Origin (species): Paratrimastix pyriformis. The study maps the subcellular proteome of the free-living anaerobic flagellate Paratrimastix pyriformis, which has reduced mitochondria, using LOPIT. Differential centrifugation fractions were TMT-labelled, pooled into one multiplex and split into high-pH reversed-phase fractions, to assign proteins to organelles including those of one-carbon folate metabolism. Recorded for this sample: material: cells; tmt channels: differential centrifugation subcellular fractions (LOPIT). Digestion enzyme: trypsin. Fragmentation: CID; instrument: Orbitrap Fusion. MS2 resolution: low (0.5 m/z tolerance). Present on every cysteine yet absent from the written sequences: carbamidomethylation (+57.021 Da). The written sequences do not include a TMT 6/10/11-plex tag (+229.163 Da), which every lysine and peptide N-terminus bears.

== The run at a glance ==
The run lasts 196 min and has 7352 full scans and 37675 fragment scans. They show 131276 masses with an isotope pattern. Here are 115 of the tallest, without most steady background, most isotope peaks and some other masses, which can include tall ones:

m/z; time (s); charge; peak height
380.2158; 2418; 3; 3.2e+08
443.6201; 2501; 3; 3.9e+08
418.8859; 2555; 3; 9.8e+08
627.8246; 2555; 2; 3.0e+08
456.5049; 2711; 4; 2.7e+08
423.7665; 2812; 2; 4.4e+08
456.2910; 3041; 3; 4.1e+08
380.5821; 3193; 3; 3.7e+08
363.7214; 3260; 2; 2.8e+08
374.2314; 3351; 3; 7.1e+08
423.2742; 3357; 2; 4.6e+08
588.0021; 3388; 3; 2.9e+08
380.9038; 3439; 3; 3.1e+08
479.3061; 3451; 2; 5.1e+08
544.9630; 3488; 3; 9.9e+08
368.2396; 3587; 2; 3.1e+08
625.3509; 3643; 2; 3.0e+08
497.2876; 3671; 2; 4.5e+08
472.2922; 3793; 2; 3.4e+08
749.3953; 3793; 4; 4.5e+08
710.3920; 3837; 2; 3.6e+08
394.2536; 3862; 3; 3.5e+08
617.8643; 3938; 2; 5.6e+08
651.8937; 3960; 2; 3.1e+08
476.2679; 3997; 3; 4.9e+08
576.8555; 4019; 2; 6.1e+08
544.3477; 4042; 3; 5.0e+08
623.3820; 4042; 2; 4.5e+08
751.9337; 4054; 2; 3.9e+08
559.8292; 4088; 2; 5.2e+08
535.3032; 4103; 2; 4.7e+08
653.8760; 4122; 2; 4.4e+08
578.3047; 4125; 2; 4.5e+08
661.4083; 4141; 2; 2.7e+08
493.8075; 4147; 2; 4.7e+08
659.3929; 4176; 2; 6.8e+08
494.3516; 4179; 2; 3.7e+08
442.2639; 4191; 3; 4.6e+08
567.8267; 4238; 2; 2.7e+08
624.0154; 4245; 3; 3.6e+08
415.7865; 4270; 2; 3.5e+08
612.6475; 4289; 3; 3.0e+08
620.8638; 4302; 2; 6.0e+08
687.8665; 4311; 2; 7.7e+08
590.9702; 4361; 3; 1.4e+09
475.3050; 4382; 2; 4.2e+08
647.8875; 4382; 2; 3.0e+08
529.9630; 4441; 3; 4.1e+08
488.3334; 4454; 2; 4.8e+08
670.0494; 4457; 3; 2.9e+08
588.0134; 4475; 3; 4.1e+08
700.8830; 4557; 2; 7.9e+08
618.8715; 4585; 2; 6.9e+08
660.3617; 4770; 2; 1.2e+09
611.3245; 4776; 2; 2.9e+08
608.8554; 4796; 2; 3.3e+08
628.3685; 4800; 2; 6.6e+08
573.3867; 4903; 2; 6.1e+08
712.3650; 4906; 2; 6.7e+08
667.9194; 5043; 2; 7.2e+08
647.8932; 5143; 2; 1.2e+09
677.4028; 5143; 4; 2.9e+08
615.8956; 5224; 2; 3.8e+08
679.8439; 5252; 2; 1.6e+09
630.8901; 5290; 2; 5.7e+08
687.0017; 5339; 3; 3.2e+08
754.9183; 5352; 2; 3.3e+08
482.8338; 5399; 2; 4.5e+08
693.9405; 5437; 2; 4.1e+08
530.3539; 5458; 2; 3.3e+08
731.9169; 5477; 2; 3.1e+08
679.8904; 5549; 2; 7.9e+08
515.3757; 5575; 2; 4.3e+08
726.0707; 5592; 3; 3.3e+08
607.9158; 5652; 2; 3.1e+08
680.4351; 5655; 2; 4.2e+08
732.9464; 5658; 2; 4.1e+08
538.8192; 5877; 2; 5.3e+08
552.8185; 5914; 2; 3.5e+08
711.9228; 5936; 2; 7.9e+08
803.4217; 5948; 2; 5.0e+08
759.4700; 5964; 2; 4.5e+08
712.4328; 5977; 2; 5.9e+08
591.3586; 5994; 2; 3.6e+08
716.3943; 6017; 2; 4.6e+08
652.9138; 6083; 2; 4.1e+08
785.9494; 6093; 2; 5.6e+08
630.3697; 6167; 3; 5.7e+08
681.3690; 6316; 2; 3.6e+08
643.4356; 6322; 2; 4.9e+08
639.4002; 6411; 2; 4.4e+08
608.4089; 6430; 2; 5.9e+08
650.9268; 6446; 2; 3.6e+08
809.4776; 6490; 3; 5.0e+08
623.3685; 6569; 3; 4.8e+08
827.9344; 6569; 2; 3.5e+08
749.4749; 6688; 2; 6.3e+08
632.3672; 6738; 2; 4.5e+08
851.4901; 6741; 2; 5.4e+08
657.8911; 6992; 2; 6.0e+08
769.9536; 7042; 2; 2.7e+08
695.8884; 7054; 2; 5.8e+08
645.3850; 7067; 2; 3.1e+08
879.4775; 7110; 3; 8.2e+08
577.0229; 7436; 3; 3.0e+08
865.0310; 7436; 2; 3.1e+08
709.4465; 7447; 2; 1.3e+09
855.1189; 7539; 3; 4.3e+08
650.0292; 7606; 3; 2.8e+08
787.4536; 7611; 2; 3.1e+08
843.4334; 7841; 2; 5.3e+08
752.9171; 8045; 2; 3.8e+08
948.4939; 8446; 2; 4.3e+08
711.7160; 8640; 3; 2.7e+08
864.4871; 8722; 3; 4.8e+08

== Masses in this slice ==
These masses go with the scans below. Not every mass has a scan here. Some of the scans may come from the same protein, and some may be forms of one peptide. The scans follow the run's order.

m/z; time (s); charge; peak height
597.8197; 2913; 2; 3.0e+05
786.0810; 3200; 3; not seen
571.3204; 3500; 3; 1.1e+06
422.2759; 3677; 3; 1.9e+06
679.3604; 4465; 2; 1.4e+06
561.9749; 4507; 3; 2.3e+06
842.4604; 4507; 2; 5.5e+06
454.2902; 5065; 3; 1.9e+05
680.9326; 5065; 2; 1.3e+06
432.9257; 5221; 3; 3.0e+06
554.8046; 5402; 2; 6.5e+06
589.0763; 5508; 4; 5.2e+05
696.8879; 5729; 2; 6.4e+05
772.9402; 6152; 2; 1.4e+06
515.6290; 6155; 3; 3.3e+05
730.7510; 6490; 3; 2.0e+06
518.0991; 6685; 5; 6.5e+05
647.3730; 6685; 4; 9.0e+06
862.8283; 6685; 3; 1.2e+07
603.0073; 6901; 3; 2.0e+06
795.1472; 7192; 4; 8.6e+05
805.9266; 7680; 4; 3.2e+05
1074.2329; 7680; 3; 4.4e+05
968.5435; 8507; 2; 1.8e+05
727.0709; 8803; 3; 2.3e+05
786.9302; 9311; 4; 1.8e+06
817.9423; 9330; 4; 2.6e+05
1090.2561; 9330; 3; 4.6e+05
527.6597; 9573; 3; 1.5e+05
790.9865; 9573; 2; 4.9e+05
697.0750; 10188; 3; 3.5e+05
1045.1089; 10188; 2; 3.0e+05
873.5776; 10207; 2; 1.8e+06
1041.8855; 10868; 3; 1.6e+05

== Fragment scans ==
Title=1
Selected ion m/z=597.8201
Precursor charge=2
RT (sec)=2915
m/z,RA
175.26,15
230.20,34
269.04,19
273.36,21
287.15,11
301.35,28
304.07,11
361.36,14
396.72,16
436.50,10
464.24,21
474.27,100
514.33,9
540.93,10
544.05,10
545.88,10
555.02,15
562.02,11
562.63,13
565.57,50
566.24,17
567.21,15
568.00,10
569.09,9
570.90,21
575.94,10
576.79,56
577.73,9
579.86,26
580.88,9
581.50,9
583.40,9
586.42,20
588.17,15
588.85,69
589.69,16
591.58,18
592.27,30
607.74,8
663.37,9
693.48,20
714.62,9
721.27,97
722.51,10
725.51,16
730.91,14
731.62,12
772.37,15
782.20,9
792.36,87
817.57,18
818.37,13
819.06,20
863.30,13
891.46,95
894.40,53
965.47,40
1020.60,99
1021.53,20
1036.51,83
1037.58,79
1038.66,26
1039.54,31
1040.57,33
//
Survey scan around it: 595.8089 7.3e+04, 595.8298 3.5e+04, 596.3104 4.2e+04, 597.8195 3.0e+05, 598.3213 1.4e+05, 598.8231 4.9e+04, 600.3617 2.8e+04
Labelled peaks: 304.07 is y2 +ER; 474.27 is y4 +AV; 894.40 is y7 +YQE; 464.24 is b2 +AY; 592.27 is b3 +Q; 721.27 is b4 +E; 792.36 is b5 +A; 891.46 is b6 +V; 1020.60 is b7 +E; 287.15 is y2-NH3; 588.85 is precursor-H2O++; 1021.53 is b7 13C
Likeliest peptide: AYQEAVER (confident)

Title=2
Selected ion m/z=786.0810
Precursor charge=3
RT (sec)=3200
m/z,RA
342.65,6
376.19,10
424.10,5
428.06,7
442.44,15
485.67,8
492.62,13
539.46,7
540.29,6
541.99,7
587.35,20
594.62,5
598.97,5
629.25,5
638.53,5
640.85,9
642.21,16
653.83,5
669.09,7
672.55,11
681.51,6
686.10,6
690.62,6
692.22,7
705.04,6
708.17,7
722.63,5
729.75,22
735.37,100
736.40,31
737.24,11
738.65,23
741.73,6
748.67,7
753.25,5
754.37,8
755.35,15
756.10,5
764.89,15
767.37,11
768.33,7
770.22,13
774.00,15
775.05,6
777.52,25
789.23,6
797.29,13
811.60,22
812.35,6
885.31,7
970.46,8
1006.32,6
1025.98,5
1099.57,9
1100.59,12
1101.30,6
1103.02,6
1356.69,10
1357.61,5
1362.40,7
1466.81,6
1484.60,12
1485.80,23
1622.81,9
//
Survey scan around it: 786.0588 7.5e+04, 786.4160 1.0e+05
Labelled peaks: 376.19 is y1 +K; 539.46 is y2 +Y; 638.53 is y3 +V; 735.37 is y4 +P; 629.25 is y9++; 885.31 is y14++; 587.35 is b3 +TQQ; 970.46 is b7; 1099.57 is b8 +E; 1356.69 is b11 +AGE; 1484.60 is b12 +Q; 811.60 is b13++ +H; 736.40 is y4 13C; 1357.61 is b11 13C
Likeliest peptide: TQQPQASEAGEQHPVYK (confident)

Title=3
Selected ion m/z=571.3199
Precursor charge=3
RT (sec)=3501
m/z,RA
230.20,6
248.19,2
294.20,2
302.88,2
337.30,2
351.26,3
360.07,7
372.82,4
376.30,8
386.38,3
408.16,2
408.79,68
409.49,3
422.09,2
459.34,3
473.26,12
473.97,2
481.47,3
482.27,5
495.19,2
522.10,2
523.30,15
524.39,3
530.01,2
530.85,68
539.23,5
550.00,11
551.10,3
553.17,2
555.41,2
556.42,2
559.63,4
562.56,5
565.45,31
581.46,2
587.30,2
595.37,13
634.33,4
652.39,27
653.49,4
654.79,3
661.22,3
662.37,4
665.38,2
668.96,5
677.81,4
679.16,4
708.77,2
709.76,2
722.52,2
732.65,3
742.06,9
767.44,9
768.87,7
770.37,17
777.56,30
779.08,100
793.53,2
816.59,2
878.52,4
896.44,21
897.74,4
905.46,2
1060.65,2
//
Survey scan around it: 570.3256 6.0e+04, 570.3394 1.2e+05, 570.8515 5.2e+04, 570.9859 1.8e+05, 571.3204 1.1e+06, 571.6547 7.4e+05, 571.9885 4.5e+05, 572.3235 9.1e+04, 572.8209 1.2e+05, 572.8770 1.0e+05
Labelled peaks: 376.30 is y1 +K; 523.30 is y2 +F; 652.39 is y3 +E; 767.44 is y4 +D; 896.44 is y5 +E; 351.26 is b2++ +KN; 816.59 is b3 +D; 408.79 is b3++; 473.26 is b4++ +E; 1060.65 is b5 +D; 530.85 is b5++; 595.37 is b6++ +E; 668.96 is b7++ +F; 634.33 is y3-H2O; 565.45 is precursor-H2O+++; 524.39 is y2 13C; 653.49 is y3 13C
Likeliest peptide: KNDEDEFK (confident)

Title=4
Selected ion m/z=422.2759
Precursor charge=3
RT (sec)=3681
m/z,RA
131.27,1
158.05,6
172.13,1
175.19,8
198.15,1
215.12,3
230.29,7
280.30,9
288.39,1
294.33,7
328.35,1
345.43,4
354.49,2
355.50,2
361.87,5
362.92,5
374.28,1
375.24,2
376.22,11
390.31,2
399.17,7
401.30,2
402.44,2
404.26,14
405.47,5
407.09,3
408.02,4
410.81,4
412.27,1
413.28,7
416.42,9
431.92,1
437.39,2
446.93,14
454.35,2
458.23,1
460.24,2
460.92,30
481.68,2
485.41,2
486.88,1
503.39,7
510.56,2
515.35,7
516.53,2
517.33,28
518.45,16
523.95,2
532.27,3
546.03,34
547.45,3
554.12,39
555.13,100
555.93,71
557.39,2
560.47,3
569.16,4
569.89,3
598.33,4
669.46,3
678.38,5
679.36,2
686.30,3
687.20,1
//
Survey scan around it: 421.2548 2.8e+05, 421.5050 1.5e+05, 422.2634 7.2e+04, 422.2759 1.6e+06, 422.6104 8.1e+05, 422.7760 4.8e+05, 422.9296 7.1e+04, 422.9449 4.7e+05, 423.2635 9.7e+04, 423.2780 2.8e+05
Labelled peaks: 175.19 is y1 +R; 515.35 is y5; 678.38 is y6 +Y; 376.22 is b2++ +KY; 404.26 is b3++ +G; 460.92 is b4++ +I; 517.33 is b5++ +I; 546.03 is b6++ +G; 215.12 is y2-NH3; 416.42 is precursor-H2O+++; 516.53 is y5 13C; 679.36 is y6 13C
Likeliest peptide: KYGIIGR (confident)

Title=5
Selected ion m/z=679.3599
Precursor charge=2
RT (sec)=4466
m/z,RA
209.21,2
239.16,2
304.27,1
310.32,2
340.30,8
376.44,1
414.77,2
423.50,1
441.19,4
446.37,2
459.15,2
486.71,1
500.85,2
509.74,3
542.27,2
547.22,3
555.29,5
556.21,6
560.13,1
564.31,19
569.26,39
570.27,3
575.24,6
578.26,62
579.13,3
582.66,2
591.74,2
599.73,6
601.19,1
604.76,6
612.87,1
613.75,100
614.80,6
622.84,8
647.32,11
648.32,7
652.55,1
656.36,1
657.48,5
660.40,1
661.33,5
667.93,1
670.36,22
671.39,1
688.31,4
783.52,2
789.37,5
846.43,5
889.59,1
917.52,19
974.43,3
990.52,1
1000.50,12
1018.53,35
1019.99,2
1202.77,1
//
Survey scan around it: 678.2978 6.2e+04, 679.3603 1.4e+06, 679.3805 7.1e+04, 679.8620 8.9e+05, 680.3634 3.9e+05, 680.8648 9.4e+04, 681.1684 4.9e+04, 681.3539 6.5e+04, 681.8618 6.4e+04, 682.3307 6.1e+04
Labelled peaks: 340.30 is y3 +HAL; 441.19 is y4 +T; 569.26 is y6 +GA; 575.24 is b3 +SEE; 688.31 is b4 +I; 789.37 is b5 +T; 846.43 is b6 +G; 917.52 is b7 +A; 1018.53 is b8 +T; 578.26 is b9++ +H; 613.75 is b10++ +A; 1000.50 is b8-H2O; 547.22 is a3; 670.36 is y7 or b4-H2O; 570.27 is y6 13C
Likeliest peptide: SEEITGATHAL (confident)

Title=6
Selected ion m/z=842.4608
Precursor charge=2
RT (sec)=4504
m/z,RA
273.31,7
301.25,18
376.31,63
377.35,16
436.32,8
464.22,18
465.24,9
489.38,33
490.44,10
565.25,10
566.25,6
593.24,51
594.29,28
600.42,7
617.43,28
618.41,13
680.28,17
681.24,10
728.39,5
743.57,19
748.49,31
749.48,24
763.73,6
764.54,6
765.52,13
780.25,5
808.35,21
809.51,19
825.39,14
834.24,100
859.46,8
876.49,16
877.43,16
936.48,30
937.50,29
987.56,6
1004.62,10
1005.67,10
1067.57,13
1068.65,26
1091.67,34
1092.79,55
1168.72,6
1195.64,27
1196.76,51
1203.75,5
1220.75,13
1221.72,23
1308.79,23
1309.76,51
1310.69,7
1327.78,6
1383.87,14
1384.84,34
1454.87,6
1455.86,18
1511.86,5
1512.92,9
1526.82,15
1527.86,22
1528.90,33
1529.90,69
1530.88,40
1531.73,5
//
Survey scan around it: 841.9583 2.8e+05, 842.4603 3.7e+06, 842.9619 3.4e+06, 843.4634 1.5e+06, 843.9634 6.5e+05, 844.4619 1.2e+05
Labelled peaks: 376.31 is y1 +K; 489.38 is y2 +I; 617.43 is y3 +Q; 748.49 is y4 +M; 876.49 is y5 +Q; 1004.62 is y6 +Q; 1091.67 is y7 +S; 1220.75 is y8 +E; 1383.87 is y9 +Y; 301.25 is b1 +A; 464.22 is b2 +Y; 593.24 is b3 +E; 680.28 is b4 +S; 808.35 is b5 +Q; 936.48 is b6 +Q; 1067.57 is b7 +M; 1195.64 is b8 +Q; 1308.79 is b9 +I; 600.42 is y3-NH3; 859.46 is y5-NH3; 987.56 is y6-NH3; 1203.75 is y8-NH3; 273.31 is a1; 436.32 is a2; 565.25 is a3; 377.35 is y1 13C; 490.44 is y2 13C; 618.41 is y3 13C; 681.24 is b4 13C
Likeliest peptide: AYESQQMQIK (confident)

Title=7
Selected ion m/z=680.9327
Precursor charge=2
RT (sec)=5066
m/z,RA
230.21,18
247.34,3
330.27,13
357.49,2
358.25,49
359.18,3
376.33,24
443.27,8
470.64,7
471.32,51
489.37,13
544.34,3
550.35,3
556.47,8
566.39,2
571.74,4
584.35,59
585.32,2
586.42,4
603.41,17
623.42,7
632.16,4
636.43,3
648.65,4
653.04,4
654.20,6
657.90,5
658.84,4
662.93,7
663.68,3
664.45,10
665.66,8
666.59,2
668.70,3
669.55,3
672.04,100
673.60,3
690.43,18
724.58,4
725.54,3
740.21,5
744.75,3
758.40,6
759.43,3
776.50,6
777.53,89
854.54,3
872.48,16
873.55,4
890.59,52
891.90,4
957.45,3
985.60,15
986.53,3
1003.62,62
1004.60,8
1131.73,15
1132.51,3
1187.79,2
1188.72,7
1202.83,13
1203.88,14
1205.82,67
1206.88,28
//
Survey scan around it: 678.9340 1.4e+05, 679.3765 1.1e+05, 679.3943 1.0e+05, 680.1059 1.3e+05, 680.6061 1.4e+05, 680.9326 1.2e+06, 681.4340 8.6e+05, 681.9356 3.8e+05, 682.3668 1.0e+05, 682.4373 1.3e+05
Labelled peaks: 376.33 is y1 +K; 489.37 is y2 +L; 603.41 is y3 +N; 690.43 is y4 +S; 777.53 is y5 +S; 890.59 is y6 +I; 1003.62 is y7 +L; 358.25 is b1 +Q; 471.32 is b2 +L; 584.35 is b3 +I; 758.40 is b5 +SS; 872.48 is b6 +N; 985.60 is b7 +L; 586.42 is y3-NH3; 566.39 is b3-H2O; 854.54 is b6-H2O; 330.27 is a1; 443.27 is a2; 556.47 is a3; 672.04 is precursor-H2O++; 1004.60 is y7 13C
Likeliest peptide: QLISSNLK (confident)

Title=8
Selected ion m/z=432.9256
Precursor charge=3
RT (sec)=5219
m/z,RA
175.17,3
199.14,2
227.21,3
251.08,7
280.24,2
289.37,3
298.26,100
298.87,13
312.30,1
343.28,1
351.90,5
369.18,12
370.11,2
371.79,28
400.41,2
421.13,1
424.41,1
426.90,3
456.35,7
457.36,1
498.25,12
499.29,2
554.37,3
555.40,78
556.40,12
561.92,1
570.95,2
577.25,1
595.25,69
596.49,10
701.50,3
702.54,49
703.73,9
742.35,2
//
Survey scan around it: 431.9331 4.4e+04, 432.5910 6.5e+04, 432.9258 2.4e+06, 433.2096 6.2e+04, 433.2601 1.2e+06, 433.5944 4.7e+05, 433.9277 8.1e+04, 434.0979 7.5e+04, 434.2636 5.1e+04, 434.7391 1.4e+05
Labelled peaks: 175.17 is y1 +R; 369.18 is y3 +GH; 498.25 is y4 +E; 595.25 is y5 +P; 298.26 is y5++; 742.35 is y6 +F; 371.79 is y6++; 343.28 is b1 +L; 456.35 is b2 +L; 555.40 is b3 +V; 702.54 is b4 +F; 351.90 is b4++; 289.37 is y5-H2O++; 426.90 is precursor-H2O+++; 370.11 is y3 13C; 457.36 is b2 13C; 499.29 is y4 13C; 556.40 is b3 13C; 703.73 is b4 13C
Likeliest peptide: LLVFPEGHR (confident)

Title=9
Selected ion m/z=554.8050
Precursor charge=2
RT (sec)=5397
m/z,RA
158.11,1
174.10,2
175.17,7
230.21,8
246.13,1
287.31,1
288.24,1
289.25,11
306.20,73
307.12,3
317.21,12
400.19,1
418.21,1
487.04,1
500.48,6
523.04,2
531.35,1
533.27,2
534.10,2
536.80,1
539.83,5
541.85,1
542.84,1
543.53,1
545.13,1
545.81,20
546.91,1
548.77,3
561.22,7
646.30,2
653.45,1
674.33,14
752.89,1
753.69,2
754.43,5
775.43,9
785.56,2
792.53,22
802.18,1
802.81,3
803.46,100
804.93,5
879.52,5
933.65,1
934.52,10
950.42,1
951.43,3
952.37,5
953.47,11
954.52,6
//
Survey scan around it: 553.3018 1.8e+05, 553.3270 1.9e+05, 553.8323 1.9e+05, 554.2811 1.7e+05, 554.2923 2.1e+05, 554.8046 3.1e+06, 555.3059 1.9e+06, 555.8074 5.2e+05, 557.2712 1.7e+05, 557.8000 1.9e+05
Labelled peaks: 175.17 is y1 +R; 306.20 is y2 +M; 792.53 is y6; 317.21 is b1 +S; 561.22 is b3 +PF; 674.33 is b4 +L; 803.46 is b5 +E; 934.52 is b6 +M; 289.25 is a1; 533.27 is a3; 775.43 is y6-NH3 or a5; 545.81 is precursor-H2O++
Likeliest peptide: SPFLEMR (confident)

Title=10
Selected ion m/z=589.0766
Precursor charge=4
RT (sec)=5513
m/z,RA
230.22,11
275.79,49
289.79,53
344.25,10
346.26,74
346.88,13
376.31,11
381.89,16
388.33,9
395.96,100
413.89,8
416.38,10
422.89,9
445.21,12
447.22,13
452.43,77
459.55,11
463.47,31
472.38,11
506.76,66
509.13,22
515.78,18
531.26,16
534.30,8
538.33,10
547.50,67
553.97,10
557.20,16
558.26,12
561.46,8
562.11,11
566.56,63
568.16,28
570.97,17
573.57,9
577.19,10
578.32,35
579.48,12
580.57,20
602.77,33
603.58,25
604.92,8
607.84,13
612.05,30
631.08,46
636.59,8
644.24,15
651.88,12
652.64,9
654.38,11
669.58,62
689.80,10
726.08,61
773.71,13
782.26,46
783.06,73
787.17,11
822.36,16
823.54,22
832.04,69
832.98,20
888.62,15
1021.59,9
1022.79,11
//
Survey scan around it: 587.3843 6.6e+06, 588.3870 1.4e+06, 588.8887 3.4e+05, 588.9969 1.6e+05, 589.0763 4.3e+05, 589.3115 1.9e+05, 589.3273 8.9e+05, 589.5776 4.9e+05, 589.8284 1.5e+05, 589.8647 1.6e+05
Labelled peaks: 416.38 is y4; 531.26 is y5 +D; 644.24 is y6 +L; 547.50 is y10++; 612.05 is y11++ +E; 669.58 is y12++ +D; 726.08 is y13++ +L; 782.26 is y14++ +L; 832.04 is y15++ +V; 888.62 is y16++ +L; 344.25 is b1 +N; 578.32 is b3 +PH; 289.79 is b3++; 346.26 is b4++ +L; 395.96 is b5++ +V; 452.43 is b6++ +L; 509.13 is b7++ +L; 566.56 is b8++ +D; 631.08 is b9++ +E; 787.17 is b12++ +PTN; 561.46 is b3-NH3; 579.48 is b3 13C
Likeliest peptide: NPHLVLLDEPTNHLDVAAR (confident)

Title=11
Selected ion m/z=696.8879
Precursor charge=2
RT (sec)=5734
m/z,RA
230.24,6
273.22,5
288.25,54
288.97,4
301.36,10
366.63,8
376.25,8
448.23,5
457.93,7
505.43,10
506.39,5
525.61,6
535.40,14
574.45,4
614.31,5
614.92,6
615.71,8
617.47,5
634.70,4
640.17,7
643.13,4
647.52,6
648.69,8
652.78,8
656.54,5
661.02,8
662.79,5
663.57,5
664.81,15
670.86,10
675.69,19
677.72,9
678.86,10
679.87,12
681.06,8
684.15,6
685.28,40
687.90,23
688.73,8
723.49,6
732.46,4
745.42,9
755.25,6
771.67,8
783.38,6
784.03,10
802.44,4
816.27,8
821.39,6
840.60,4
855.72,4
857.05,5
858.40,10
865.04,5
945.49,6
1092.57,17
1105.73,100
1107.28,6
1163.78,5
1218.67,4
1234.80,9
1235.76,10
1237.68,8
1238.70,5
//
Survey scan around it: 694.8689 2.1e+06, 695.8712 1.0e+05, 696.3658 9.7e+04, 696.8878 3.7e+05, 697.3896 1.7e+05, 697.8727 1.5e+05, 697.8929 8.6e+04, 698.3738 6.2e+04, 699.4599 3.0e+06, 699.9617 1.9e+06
Labelled peaks: 288.25 is y2 +LR; 858.40 is y8; 945.49 is y9 +S; 1092.57 is y10 +F; 301.36 is b1 +A; 448.23 is b2 +F; 535.40 is b3 +S; 745.42 is b5 +PL; 1105.73 is b9; 1218.67 is b10 +L; 840.60 is y8-H2O; 614.31 is b4-H2O; 273.22 is a1; 687.90 is precursor-H2O++
Likeliest peptide: AFSPLASSDLR (confident)

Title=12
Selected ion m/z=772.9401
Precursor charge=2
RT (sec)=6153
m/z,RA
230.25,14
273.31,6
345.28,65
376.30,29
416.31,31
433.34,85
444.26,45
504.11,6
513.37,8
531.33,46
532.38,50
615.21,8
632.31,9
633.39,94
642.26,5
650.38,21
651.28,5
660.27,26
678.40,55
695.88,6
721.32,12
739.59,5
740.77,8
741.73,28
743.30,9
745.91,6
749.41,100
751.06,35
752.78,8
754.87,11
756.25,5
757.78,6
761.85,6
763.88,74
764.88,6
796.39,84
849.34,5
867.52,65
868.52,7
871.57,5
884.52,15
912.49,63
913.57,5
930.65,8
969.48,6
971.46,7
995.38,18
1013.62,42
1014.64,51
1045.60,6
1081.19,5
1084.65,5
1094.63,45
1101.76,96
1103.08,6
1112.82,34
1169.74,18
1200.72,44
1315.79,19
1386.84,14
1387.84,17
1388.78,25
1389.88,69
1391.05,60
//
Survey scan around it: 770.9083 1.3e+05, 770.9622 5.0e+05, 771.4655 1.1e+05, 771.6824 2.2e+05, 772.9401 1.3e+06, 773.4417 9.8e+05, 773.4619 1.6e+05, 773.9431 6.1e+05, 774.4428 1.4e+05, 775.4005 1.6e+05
Labelled peaks: 376.30 is y1 +K; 433.34 is y2 +G; 532.38 is y3 +V; 633.39 is y4 +T; 796.39 is y5 +Y; 867.52 is y6 +A; 1014.64 is y7 +F; 1101.76 is y8 +S; 1200.72 is y9 +V; 345.28 is b1 +D; 444.26 is b2 +V; 531.33 is b3 +S; 678.40 is b4 +F; 749.41 is b5 +A; 912.49 is b6 +Y; 1013.62 is b7 +T; 1169.74 is b9 +VG; 513.37 is b3-H2O; 660.27 is b4-H2O; 995.38 is b7-H2O; 1094.63 is b8-H2O; 416.31 is a2; 650.38 is a4; 884.52 is a6; 763.88 is precursor-H2O++; 868.52 is y6 13C; 913.57 is b6 13C
Likeliest peptide: DVSFAYTVGK (confident)

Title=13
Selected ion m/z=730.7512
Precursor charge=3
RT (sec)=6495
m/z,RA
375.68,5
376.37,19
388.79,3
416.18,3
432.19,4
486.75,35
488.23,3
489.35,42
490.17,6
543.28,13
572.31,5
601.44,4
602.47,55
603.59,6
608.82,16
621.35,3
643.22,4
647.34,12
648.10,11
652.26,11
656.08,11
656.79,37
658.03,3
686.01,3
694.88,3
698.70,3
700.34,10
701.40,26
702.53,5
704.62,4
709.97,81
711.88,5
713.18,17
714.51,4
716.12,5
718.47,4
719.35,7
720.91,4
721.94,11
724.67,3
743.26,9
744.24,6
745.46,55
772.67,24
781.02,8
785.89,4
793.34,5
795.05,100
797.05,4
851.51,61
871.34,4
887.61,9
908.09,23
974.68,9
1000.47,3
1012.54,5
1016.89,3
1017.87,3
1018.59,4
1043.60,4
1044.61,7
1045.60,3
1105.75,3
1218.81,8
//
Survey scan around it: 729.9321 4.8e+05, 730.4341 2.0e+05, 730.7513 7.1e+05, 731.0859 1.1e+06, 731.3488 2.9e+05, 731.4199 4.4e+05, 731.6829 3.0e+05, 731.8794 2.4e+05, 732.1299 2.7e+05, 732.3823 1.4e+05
Labelled peaks: 376.37 is y1 +K; 489.35 is y2 +L; 602.47 is y3 +I; 772.67 is y5 +AV; 887.61 is y6 +D; 974.68 is y7 +S; 1105.75 is y8 +M; 1218.81 is y9 +L; 716.12 is y11++ +PD; 486.75 is b6++; 543.28 is b7++ +L; 608.82 is b8++ +M; 652.26 is b9++ +S; 709.97 is b10++ +D; 745.46 is b11++ +A; 795.05 is b12++ +V; 851.51 is b13++ +I; 908.09 is b14++ +L; 490.17 is y2 13C; 603.59 is y3 13C
Likeliest peptide: RPYNPDLMSDAVILK (confident)

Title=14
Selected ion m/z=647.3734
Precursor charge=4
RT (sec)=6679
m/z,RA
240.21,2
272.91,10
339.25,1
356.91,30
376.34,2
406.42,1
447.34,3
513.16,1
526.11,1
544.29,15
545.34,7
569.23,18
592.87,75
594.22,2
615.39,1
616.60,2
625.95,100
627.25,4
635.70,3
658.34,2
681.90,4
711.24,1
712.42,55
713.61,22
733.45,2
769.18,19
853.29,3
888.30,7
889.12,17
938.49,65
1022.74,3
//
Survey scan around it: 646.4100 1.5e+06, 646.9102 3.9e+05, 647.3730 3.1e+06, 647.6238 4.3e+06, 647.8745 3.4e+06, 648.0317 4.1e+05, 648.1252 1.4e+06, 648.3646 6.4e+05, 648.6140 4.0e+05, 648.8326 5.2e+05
Labelled peaks: 376.34 is y1 +K; 447.34 is y2 +A; 544.29 is y3 +P; 272.91 is y3++; 615.39 is y4 +A; 712.42 is y5 +P; 356.91 is y5++; 635.70 is b9++; 769.18 is b12++ +PVA; 853.29 is b14++ +PA; 888.30 is b15++ +A; 938.49 is b16++ +V; 545.34 is y3 13C; 713.61 is y5 13C
Likeliest peptide: EFIELHEAAPVAPAAVPAPAK (confident)

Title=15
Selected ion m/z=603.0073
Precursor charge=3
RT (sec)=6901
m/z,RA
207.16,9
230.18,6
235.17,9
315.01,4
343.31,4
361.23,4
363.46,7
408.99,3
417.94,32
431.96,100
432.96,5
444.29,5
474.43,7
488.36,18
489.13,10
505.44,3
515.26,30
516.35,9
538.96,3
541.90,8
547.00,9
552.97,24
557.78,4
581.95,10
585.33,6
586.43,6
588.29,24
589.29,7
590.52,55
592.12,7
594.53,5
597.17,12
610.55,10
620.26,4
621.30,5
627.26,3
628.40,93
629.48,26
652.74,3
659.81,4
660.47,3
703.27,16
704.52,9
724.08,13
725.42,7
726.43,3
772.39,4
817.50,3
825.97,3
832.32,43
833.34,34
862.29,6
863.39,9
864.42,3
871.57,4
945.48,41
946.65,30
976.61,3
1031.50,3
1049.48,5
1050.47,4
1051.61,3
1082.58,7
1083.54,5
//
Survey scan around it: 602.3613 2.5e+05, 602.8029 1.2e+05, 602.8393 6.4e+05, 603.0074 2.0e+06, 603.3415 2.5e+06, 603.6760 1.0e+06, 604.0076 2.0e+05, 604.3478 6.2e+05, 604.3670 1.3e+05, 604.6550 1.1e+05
Labelled peaks: 361.23 is y2 +WR; 588.29 is y4 +VQ; 703.27 is y5 +D; 832.32 is y6 +E; 945.48 is y7 +L; 1082.58 is y8 +H; 541.90 is y8++; 590.52 is y9++ +P; 444.29 is b2 +TL; 515.26 is b3 +A; 628.40 is b4 +L; 725.42 is b5 +P; 431.96 is b6++ +H; 488.36 is b7++ +L; 552.97 is b8++ +E; 610.55 is b9++ +D; 659.81 is b10++ +V; 724.08 is b11++ +Q; 597.17 is precursor-H2O+++; 516.35 is b3 13C; 589.29 is y4 13C; 629.48 is b4 13C; 726.43 is b5 13C; 946.65 is y7 13C; 1083.54 is y8 13C
Likeliest peptide: TLALPHLEDVQWR (confident)

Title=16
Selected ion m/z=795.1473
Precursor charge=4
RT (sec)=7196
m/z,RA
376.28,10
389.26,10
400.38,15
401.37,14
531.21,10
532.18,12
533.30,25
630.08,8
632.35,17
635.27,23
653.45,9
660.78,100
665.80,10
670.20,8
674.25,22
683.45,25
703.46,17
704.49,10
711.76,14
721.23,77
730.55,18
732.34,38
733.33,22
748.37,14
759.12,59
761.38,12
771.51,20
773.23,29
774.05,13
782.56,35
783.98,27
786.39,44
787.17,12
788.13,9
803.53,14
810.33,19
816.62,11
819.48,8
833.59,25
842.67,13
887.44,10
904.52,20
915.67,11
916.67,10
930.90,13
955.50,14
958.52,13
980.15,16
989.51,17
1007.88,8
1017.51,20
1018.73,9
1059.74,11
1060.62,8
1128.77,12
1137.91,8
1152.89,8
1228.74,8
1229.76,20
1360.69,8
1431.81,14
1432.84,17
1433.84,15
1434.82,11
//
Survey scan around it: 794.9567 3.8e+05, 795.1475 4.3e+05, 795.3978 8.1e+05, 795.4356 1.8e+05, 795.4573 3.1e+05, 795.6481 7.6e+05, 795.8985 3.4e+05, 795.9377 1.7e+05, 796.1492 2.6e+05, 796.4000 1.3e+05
Labelled peaks: nothing assigned
Likeliest peptide: no reliable match

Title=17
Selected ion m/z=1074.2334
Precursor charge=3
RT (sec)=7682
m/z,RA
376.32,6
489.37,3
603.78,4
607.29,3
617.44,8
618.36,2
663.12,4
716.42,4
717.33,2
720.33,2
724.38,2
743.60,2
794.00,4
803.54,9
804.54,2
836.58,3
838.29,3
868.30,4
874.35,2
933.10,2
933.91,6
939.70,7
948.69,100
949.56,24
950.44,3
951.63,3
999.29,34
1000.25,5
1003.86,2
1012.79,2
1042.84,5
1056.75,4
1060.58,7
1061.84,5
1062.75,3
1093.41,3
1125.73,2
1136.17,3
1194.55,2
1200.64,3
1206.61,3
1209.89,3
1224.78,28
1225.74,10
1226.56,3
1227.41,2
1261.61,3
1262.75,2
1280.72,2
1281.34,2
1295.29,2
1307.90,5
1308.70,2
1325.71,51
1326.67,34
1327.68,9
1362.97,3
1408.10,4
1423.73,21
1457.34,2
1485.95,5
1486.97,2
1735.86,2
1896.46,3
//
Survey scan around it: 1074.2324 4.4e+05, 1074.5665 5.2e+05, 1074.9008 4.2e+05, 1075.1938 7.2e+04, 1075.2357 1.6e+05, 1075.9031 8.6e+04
Labelled peaks: 376.32 is y1 +K; 489.37 is y2 +L; 617.44 is y3 +Q; 716.42 is y4 +V; 803.54 is y5 +S; 1060.58 is y8 +GEA; 1485.95 is y13; 743.60 is y13++; 794.00 is y14++ +T; 948.69 is y17++ +PPD; 999.29 is y18++ +T; 1307.90 is y24++; 607.29 is b3 +VDY; 951.63 is b6 +IAC; 1224.78 is b9 +SSV; 1325.71 is b10 +T; 1735.86 is b14; 939.70 is y17-H2O++; 1200.64 is b22-H2O++; 618.36 is y3 13C; 717.33 is y4 13C; 804.54 is y5 13C; 1225.74 is b9 13C; 1326.67 is b10 13C; 1486.97 is y13 13C
Likeliest peptide: VDYIACSSVTPPDTPTGAVGEASVQLK (confident)

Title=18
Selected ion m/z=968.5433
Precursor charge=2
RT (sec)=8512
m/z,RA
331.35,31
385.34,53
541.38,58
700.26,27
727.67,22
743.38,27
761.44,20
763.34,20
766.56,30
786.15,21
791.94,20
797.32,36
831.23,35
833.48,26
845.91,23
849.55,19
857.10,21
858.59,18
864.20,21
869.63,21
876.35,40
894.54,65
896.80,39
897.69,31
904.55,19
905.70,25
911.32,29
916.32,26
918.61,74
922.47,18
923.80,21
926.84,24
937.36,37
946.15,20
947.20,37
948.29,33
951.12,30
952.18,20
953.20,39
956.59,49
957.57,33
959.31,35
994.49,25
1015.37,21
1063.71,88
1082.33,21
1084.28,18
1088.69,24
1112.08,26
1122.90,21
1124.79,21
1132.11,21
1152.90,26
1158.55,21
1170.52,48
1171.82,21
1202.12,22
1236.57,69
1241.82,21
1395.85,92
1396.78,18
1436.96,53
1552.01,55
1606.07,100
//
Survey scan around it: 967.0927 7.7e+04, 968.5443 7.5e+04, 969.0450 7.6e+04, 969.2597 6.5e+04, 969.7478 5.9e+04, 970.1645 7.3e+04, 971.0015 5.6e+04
Labelled peaks: 385.34 is y3 +PLR; 1395.85 is y12; 1606.07 is y14 +PL; 331.35 is b1 +T; 541.38 is b3 +PL; 1436.96 is b11; 1552.01 is b12 +D; 849.55 is b6-NH3; 959.31 is precursor-H2O++; 1396.78 is y12 13C
Likeliest peptide: TPLPPMQTLLDDPLR (fairly confident)

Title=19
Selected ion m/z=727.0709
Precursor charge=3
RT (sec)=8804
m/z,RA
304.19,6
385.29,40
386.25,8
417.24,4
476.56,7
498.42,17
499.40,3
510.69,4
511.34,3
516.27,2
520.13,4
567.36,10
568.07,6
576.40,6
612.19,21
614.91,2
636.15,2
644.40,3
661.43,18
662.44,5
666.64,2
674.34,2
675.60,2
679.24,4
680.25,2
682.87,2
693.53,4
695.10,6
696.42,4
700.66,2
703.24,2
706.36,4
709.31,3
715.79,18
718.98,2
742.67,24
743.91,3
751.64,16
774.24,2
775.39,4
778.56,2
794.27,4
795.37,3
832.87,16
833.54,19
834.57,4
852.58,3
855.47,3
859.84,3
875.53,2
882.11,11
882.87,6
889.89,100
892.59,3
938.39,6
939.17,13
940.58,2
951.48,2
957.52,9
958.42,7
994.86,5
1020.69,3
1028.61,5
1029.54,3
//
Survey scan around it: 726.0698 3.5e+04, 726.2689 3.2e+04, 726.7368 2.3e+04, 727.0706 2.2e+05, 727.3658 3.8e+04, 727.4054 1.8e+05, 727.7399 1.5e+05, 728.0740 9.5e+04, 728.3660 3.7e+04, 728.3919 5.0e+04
Labelled peaks: 304.19 is y2 +ER; 417.24 is y3 +L; 516.27 is y4 +V; 957.52 is y7 +YDY; 1028.61 is y8 +A; 614.91 is y10++ +SL; 852.58 is b6; 576.40 is b9++ +VSL; 612.19 is b10++ +A; 832.87 is b13++ +YDY; 882.11 is b14++ +V; 498.42 is y4-H2O; 661.43 is y5-H2O; 567.36 is b9-H2O++; 958.42 is y7 13C; 1029.54 is y8 13C
Likeliest peptide: LQPNLGVSLAYDYVLER (confident)

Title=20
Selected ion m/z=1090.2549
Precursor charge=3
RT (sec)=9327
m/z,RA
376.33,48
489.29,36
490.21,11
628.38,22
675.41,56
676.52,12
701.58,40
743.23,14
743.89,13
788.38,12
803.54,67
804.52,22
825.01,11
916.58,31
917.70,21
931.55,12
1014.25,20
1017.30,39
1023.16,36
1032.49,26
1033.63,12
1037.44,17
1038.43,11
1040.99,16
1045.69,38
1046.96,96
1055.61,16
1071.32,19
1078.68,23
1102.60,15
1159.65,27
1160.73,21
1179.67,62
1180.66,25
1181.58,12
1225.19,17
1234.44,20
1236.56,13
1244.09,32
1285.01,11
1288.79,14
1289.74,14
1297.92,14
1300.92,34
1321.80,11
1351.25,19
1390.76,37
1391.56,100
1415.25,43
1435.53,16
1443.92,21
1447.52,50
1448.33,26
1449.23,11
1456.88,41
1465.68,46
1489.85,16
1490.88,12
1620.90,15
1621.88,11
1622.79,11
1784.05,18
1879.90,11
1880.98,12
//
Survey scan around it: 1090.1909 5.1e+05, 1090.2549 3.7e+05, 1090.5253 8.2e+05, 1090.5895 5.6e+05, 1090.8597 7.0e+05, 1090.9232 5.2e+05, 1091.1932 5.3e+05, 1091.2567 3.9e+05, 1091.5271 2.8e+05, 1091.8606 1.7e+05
Labelled peaks: 1236.56 is y20++; 1285.01 is y21++ +P; 1391.56 is y23++ +LT; 1435.53 is y24++ +S; 701.58 is b5; 1055.61 is b8 +PEQ; 1456.88 is b11 +WQS; 1784.05 is b14 +LVD; 1071.32 is b15++ +K; 1244.09 is b18++ +SEE; 1415.25 is b22++; 1465.68 is b23++ +T; 1023.16 is b24+++ +H; 1046.96 is b25+++ +A; 1037.44 is b8-H2O; 1038.43 is b8-H2O 13C
Likeliest peptide: GISLTPEQWQSLVDKSEEITGATHAL (fairly confident)

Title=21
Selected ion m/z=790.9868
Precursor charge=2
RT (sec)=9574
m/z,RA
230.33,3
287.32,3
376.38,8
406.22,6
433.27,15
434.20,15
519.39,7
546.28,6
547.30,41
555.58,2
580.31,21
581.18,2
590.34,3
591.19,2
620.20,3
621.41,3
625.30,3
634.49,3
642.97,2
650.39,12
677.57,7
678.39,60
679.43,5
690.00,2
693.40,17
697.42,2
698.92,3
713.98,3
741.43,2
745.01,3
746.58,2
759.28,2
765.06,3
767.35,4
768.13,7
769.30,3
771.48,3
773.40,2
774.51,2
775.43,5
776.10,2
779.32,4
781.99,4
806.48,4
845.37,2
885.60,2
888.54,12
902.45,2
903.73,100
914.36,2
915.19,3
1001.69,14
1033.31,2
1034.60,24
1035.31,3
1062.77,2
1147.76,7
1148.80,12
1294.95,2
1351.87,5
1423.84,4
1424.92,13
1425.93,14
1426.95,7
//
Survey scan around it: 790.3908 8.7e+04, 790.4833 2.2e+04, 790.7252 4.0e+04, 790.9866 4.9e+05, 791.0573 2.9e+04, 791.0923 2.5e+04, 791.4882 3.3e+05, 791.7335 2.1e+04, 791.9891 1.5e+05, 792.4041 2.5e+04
Labelled peaks: 376.38 is y1 +K; 433.27 is y2 +G; 580.31 is y3 +F; 693.40 is y4 +L; 806.48 is y5 +I; 903.73 is y6 +P; 1034.60 is y7 +M; 1147.76 is y8 +L; 287.32 is b1 +G; 434.20 is b2 +F; 547.30 is b3 +L; 678.39 is b4 +M; 775.43 is b5 +P; 888.54 is b6 +I; 1001.69 is b7 +L; 1148.80 is b8 +F; 885.60 is y6-H2O; 406.22 is a2; 519.39 is a3; 650.39 is a4; 781.99 is precursor-H2O++; 581.18 is y3 13C; 679.43 is b4 13C
Likeliest peptide: GFLMPILFGK (confident)

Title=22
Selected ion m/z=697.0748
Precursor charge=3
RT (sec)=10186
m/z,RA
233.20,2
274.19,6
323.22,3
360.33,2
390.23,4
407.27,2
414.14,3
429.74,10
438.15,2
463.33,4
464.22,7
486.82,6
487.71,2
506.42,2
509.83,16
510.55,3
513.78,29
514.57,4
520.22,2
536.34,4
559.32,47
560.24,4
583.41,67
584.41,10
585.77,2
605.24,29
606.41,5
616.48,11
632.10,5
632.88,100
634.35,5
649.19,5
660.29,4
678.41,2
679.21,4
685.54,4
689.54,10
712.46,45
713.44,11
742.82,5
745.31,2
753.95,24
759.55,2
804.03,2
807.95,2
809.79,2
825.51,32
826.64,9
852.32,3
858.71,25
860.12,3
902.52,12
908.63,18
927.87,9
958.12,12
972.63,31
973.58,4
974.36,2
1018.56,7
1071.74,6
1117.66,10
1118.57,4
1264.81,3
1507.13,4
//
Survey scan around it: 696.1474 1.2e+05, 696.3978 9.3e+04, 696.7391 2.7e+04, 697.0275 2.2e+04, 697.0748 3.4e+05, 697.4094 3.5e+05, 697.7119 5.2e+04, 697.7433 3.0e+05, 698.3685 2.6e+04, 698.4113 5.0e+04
Labelled peaks: 274.19 is y2 +VR; 583.41 is y5 +PIV; 712.46 is y6 +E; 825.51 is y7 +L; 972.63 is y8 +F; 486.82 is y8++; 1071.74 is y9 +V; 536.34 is y9++; 616.48 is y10++ +C; 506.42 is b2 +LY; 759.55 is b5 +VPG; 429.74 is b6++ +V; 1018.56 is b7 +C; 509.83 is b7++; 1117.66 is b8 +V; 559.32 is b8++; 1264.81 is b9 +F; 632.88 is b9++; 689.54 is b10++ +L; 753.95 is b11++ +E; 908.63 is b14++ +PIV; 958.12 is b15++ +V; 858.71 is b6 or b13++; 584.41 is y5 13C; 713.44 is y6 13C; 826.64 is y7 13C; 973.58 is y8 13C; 1118.57 is b8 13C
Likeliest peptide: LYVPGVCVFLEPIVVR (confident)

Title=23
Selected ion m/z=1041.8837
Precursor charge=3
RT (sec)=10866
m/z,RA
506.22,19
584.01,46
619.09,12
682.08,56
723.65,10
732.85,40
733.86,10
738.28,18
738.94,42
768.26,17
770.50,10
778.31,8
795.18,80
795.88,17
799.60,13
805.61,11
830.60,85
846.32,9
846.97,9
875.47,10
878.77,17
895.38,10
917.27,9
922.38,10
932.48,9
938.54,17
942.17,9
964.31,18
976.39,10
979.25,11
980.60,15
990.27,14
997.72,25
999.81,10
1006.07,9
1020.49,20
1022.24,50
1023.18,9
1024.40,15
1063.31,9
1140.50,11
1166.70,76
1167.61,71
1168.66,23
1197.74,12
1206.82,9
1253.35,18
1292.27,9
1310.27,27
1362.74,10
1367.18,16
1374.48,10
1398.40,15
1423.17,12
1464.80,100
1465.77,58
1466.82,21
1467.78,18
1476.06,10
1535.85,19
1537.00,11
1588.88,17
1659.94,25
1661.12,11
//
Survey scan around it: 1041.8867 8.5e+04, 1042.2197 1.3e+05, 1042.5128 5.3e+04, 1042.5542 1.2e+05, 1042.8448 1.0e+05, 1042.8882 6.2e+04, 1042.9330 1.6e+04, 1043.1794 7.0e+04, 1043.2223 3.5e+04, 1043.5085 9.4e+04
Labelled peaks: 506.22 is y4; 895.38 is y7 +YII; 1167.61 is y10 +GSQ; 1464.80 is y13 +PAE; 732.85 is y13++; 1535.85 is y14 +A; 1166.70 is b7; 584.01 is b7++; 1362.74 is b9 +PV; 682.08 is b9++; 1588.88 is b11 +LL; 795.18 is b11++; 1659.94 is b12 +A; 830.60 is b12++; 979.25 is b15++ +PAE; 1253.35 is b20++; 1367.18 is b22++ +ID; 1168.66 is y10 13C; 1465.77 is y13 13C; 1537.00 is y14 13C; 1661.12 is b12 13C
Likeliest peptide: ICFQFQIPVLLAPAEGSQYIIDESR (confident)

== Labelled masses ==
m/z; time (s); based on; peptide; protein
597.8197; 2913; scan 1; AYQEAVER; Phospholipid/glycerol acyltransferase domain-containing protein (A0ABQ8UUR6)
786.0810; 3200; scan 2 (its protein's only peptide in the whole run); TQQPQASEAGEQHPVYK; 5'-AMP-activated protein kinase subunit gamma-2 (A0ABQ8U7W1) (rests on one peptide)
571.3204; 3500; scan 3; KNDEDEFK; Transcriptional Coactivator p15 (PC4) (A0ABQ8UD90)
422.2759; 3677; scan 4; KYGIIGR; ABC transporter F family member 3 (A0ABQ8UMK5)
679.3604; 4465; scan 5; SEEITGATHAL; Transcriptional Coactivator p15 (PC4) (A0ABQ8UD90)
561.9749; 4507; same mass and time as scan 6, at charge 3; AYESQQMQIK; ABC transporter F family member 3 (A0ABQ8UMK5)
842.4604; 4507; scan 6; AYESQQMQIK; ABC transporter F family member 3 (A0ABQ8UMK5)
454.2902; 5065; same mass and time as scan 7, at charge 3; QLISSNLK; Proteasome subunit beta type-7 (A0ABQ8V282)
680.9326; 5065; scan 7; QLISSNLK; Proteasome subunit beta type-7 (A0ABQ8V282)
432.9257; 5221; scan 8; LLVFPEGHR; Phospholipid/glycerol acyltransferase domain-containing protein (A0ABQ8UUR6)
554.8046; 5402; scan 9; SPFLEMR; ABC transporter F family member 3 (A0ABQ8UMK5)
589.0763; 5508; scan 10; NPHLVLLDEPTNHLDVAAR; ABC transporter F family member 3 (A0ABQ8UMK5)
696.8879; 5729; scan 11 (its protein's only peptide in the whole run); AFSPLASSDLR; AMP deaminase (A0ABQ8UNI2) (rests on one peptide)
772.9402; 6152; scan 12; DVSFAYTVGK; ABC transporter F family member 3 (A0ABQ8UMK5)
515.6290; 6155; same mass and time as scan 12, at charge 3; DVSFAYTVGK; ABC transporter F family member 3 (A0ABQ8UMK5)
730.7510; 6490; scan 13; RPYNPDLMSDAVILK; ABC transporter F family member 3 (A0ABQ8UMK5)
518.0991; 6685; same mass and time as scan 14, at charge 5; EFIELHEAAPVAPAAVPAPAK; Proteasome subunit beta type-7 (A0ABQ8V282)
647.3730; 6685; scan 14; EFIELHEAAPVAPAAVPAPAK; Proteasome subunit beta type-7 (A0ABQ8V282)
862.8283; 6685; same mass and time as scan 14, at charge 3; EFIELHEAAPVAPAAVPAPAK; Proteasome subunit beta type-7 (A0ABQ8V282)
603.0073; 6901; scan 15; TLALPHLEDVQWR; COMM domain-containing protein (A0ABQ8URS3)
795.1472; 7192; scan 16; unknown; -
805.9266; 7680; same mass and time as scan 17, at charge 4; VDYIACSSVTPPDTPTGAVGEASVQLK; COMM domain-containing protein (A0ABQ8URS3)
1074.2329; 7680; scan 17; VDYIACSSVTPPDTPTGAVGEASVQLK; COMM domain-containing protein (A0ABQ8URS3)
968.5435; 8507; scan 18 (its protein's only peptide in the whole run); TPLPPMQTLLDDPLR; CCA tRNA nucleotidyltransferase (A0ABQ8UP47) (rests on one peptide)
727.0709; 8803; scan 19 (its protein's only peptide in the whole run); LQPNLGVSLAYDYVLER; Uncharacterized protein (A0ABQ8ULS7) (rests on one peptide)
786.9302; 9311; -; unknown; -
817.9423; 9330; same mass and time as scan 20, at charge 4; GISLTPEQWQSLVDKSEEITGATHAL; Transcriptional Coactivator p15 (PC4) (A0ABQ8UD90)
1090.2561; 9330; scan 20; GISLTPEQWQSLVDKSEEITGATHAL; Transcriptional Coactivator p15 (PC4) (A0ABQ8UD90)
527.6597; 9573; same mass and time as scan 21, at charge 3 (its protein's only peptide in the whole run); GFLMPILFGK; Methyltransferase type 12 (A0ABQ8UIU3) (rests on one peptide)
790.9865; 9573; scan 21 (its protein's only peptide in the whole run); GFLMPILFGK; Methyltransferase type 12 (A0ABQ8UIU3) (rests on one peptide)
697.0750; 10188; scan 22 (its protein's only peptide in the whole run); LYVPGVCVFLEPIVVR; sn-1-specific diacylglycerol lipase (A0ABQ8V050) (rests on one peptide)
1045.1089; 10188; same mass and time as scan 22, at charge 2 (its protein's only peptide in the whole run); LYVPGVCVFLEPIVVR; sn-1-specific diacylglycerol lipase (A0ABQ8V050) (rests on one peptide)
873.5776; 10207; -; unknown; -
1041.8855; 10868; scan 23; ICFQFQIPVLLAPAEGSQYIIDESR; Phospholipid/glycerol acyltransferase domain-containing protein (A0ABQ8UUR6)

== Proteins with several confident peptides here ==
- Scans 1, 8 and 23: 3 peptides of Phospholipid/glycerol acyltransferase domain-containing protein (PAPYR_51, A0ABQ8UUR6). These scans cover residues 169-177, 193-217 and 257-264 of its 322 residues.
- Scans 3, 5 and 20: 3 peptides of Transcriptional Coactivator p15 (PC4) (PAPYR_9737, A0ABQ8UD90). These scans cover residues 36-43 and 98-123 of its 123 residues.
- Scans 4, 6, 9, 10, 12 and 13: 6 peptides of ABC transporter F family member 3 (PAPYR_3759, A0ABQ8UMK5). These scans cover residues 174-188, 227-233, 464-473, 529-545 and 676-694 of its 754 residues.
- Scans 7 and 14: 2 peptides of Proteasome subunit beta type-7 (PAPYR_456, A0ABQ8V282). These scans cover residues 127-134 and 284-304 of its 317 residues.
- Scans 15 and 17: 2 peptides of COMM domain-containing protein (PAPYR_2134, A0ABQ8URS3). These scans cover residues 125-164 of its 221 residues.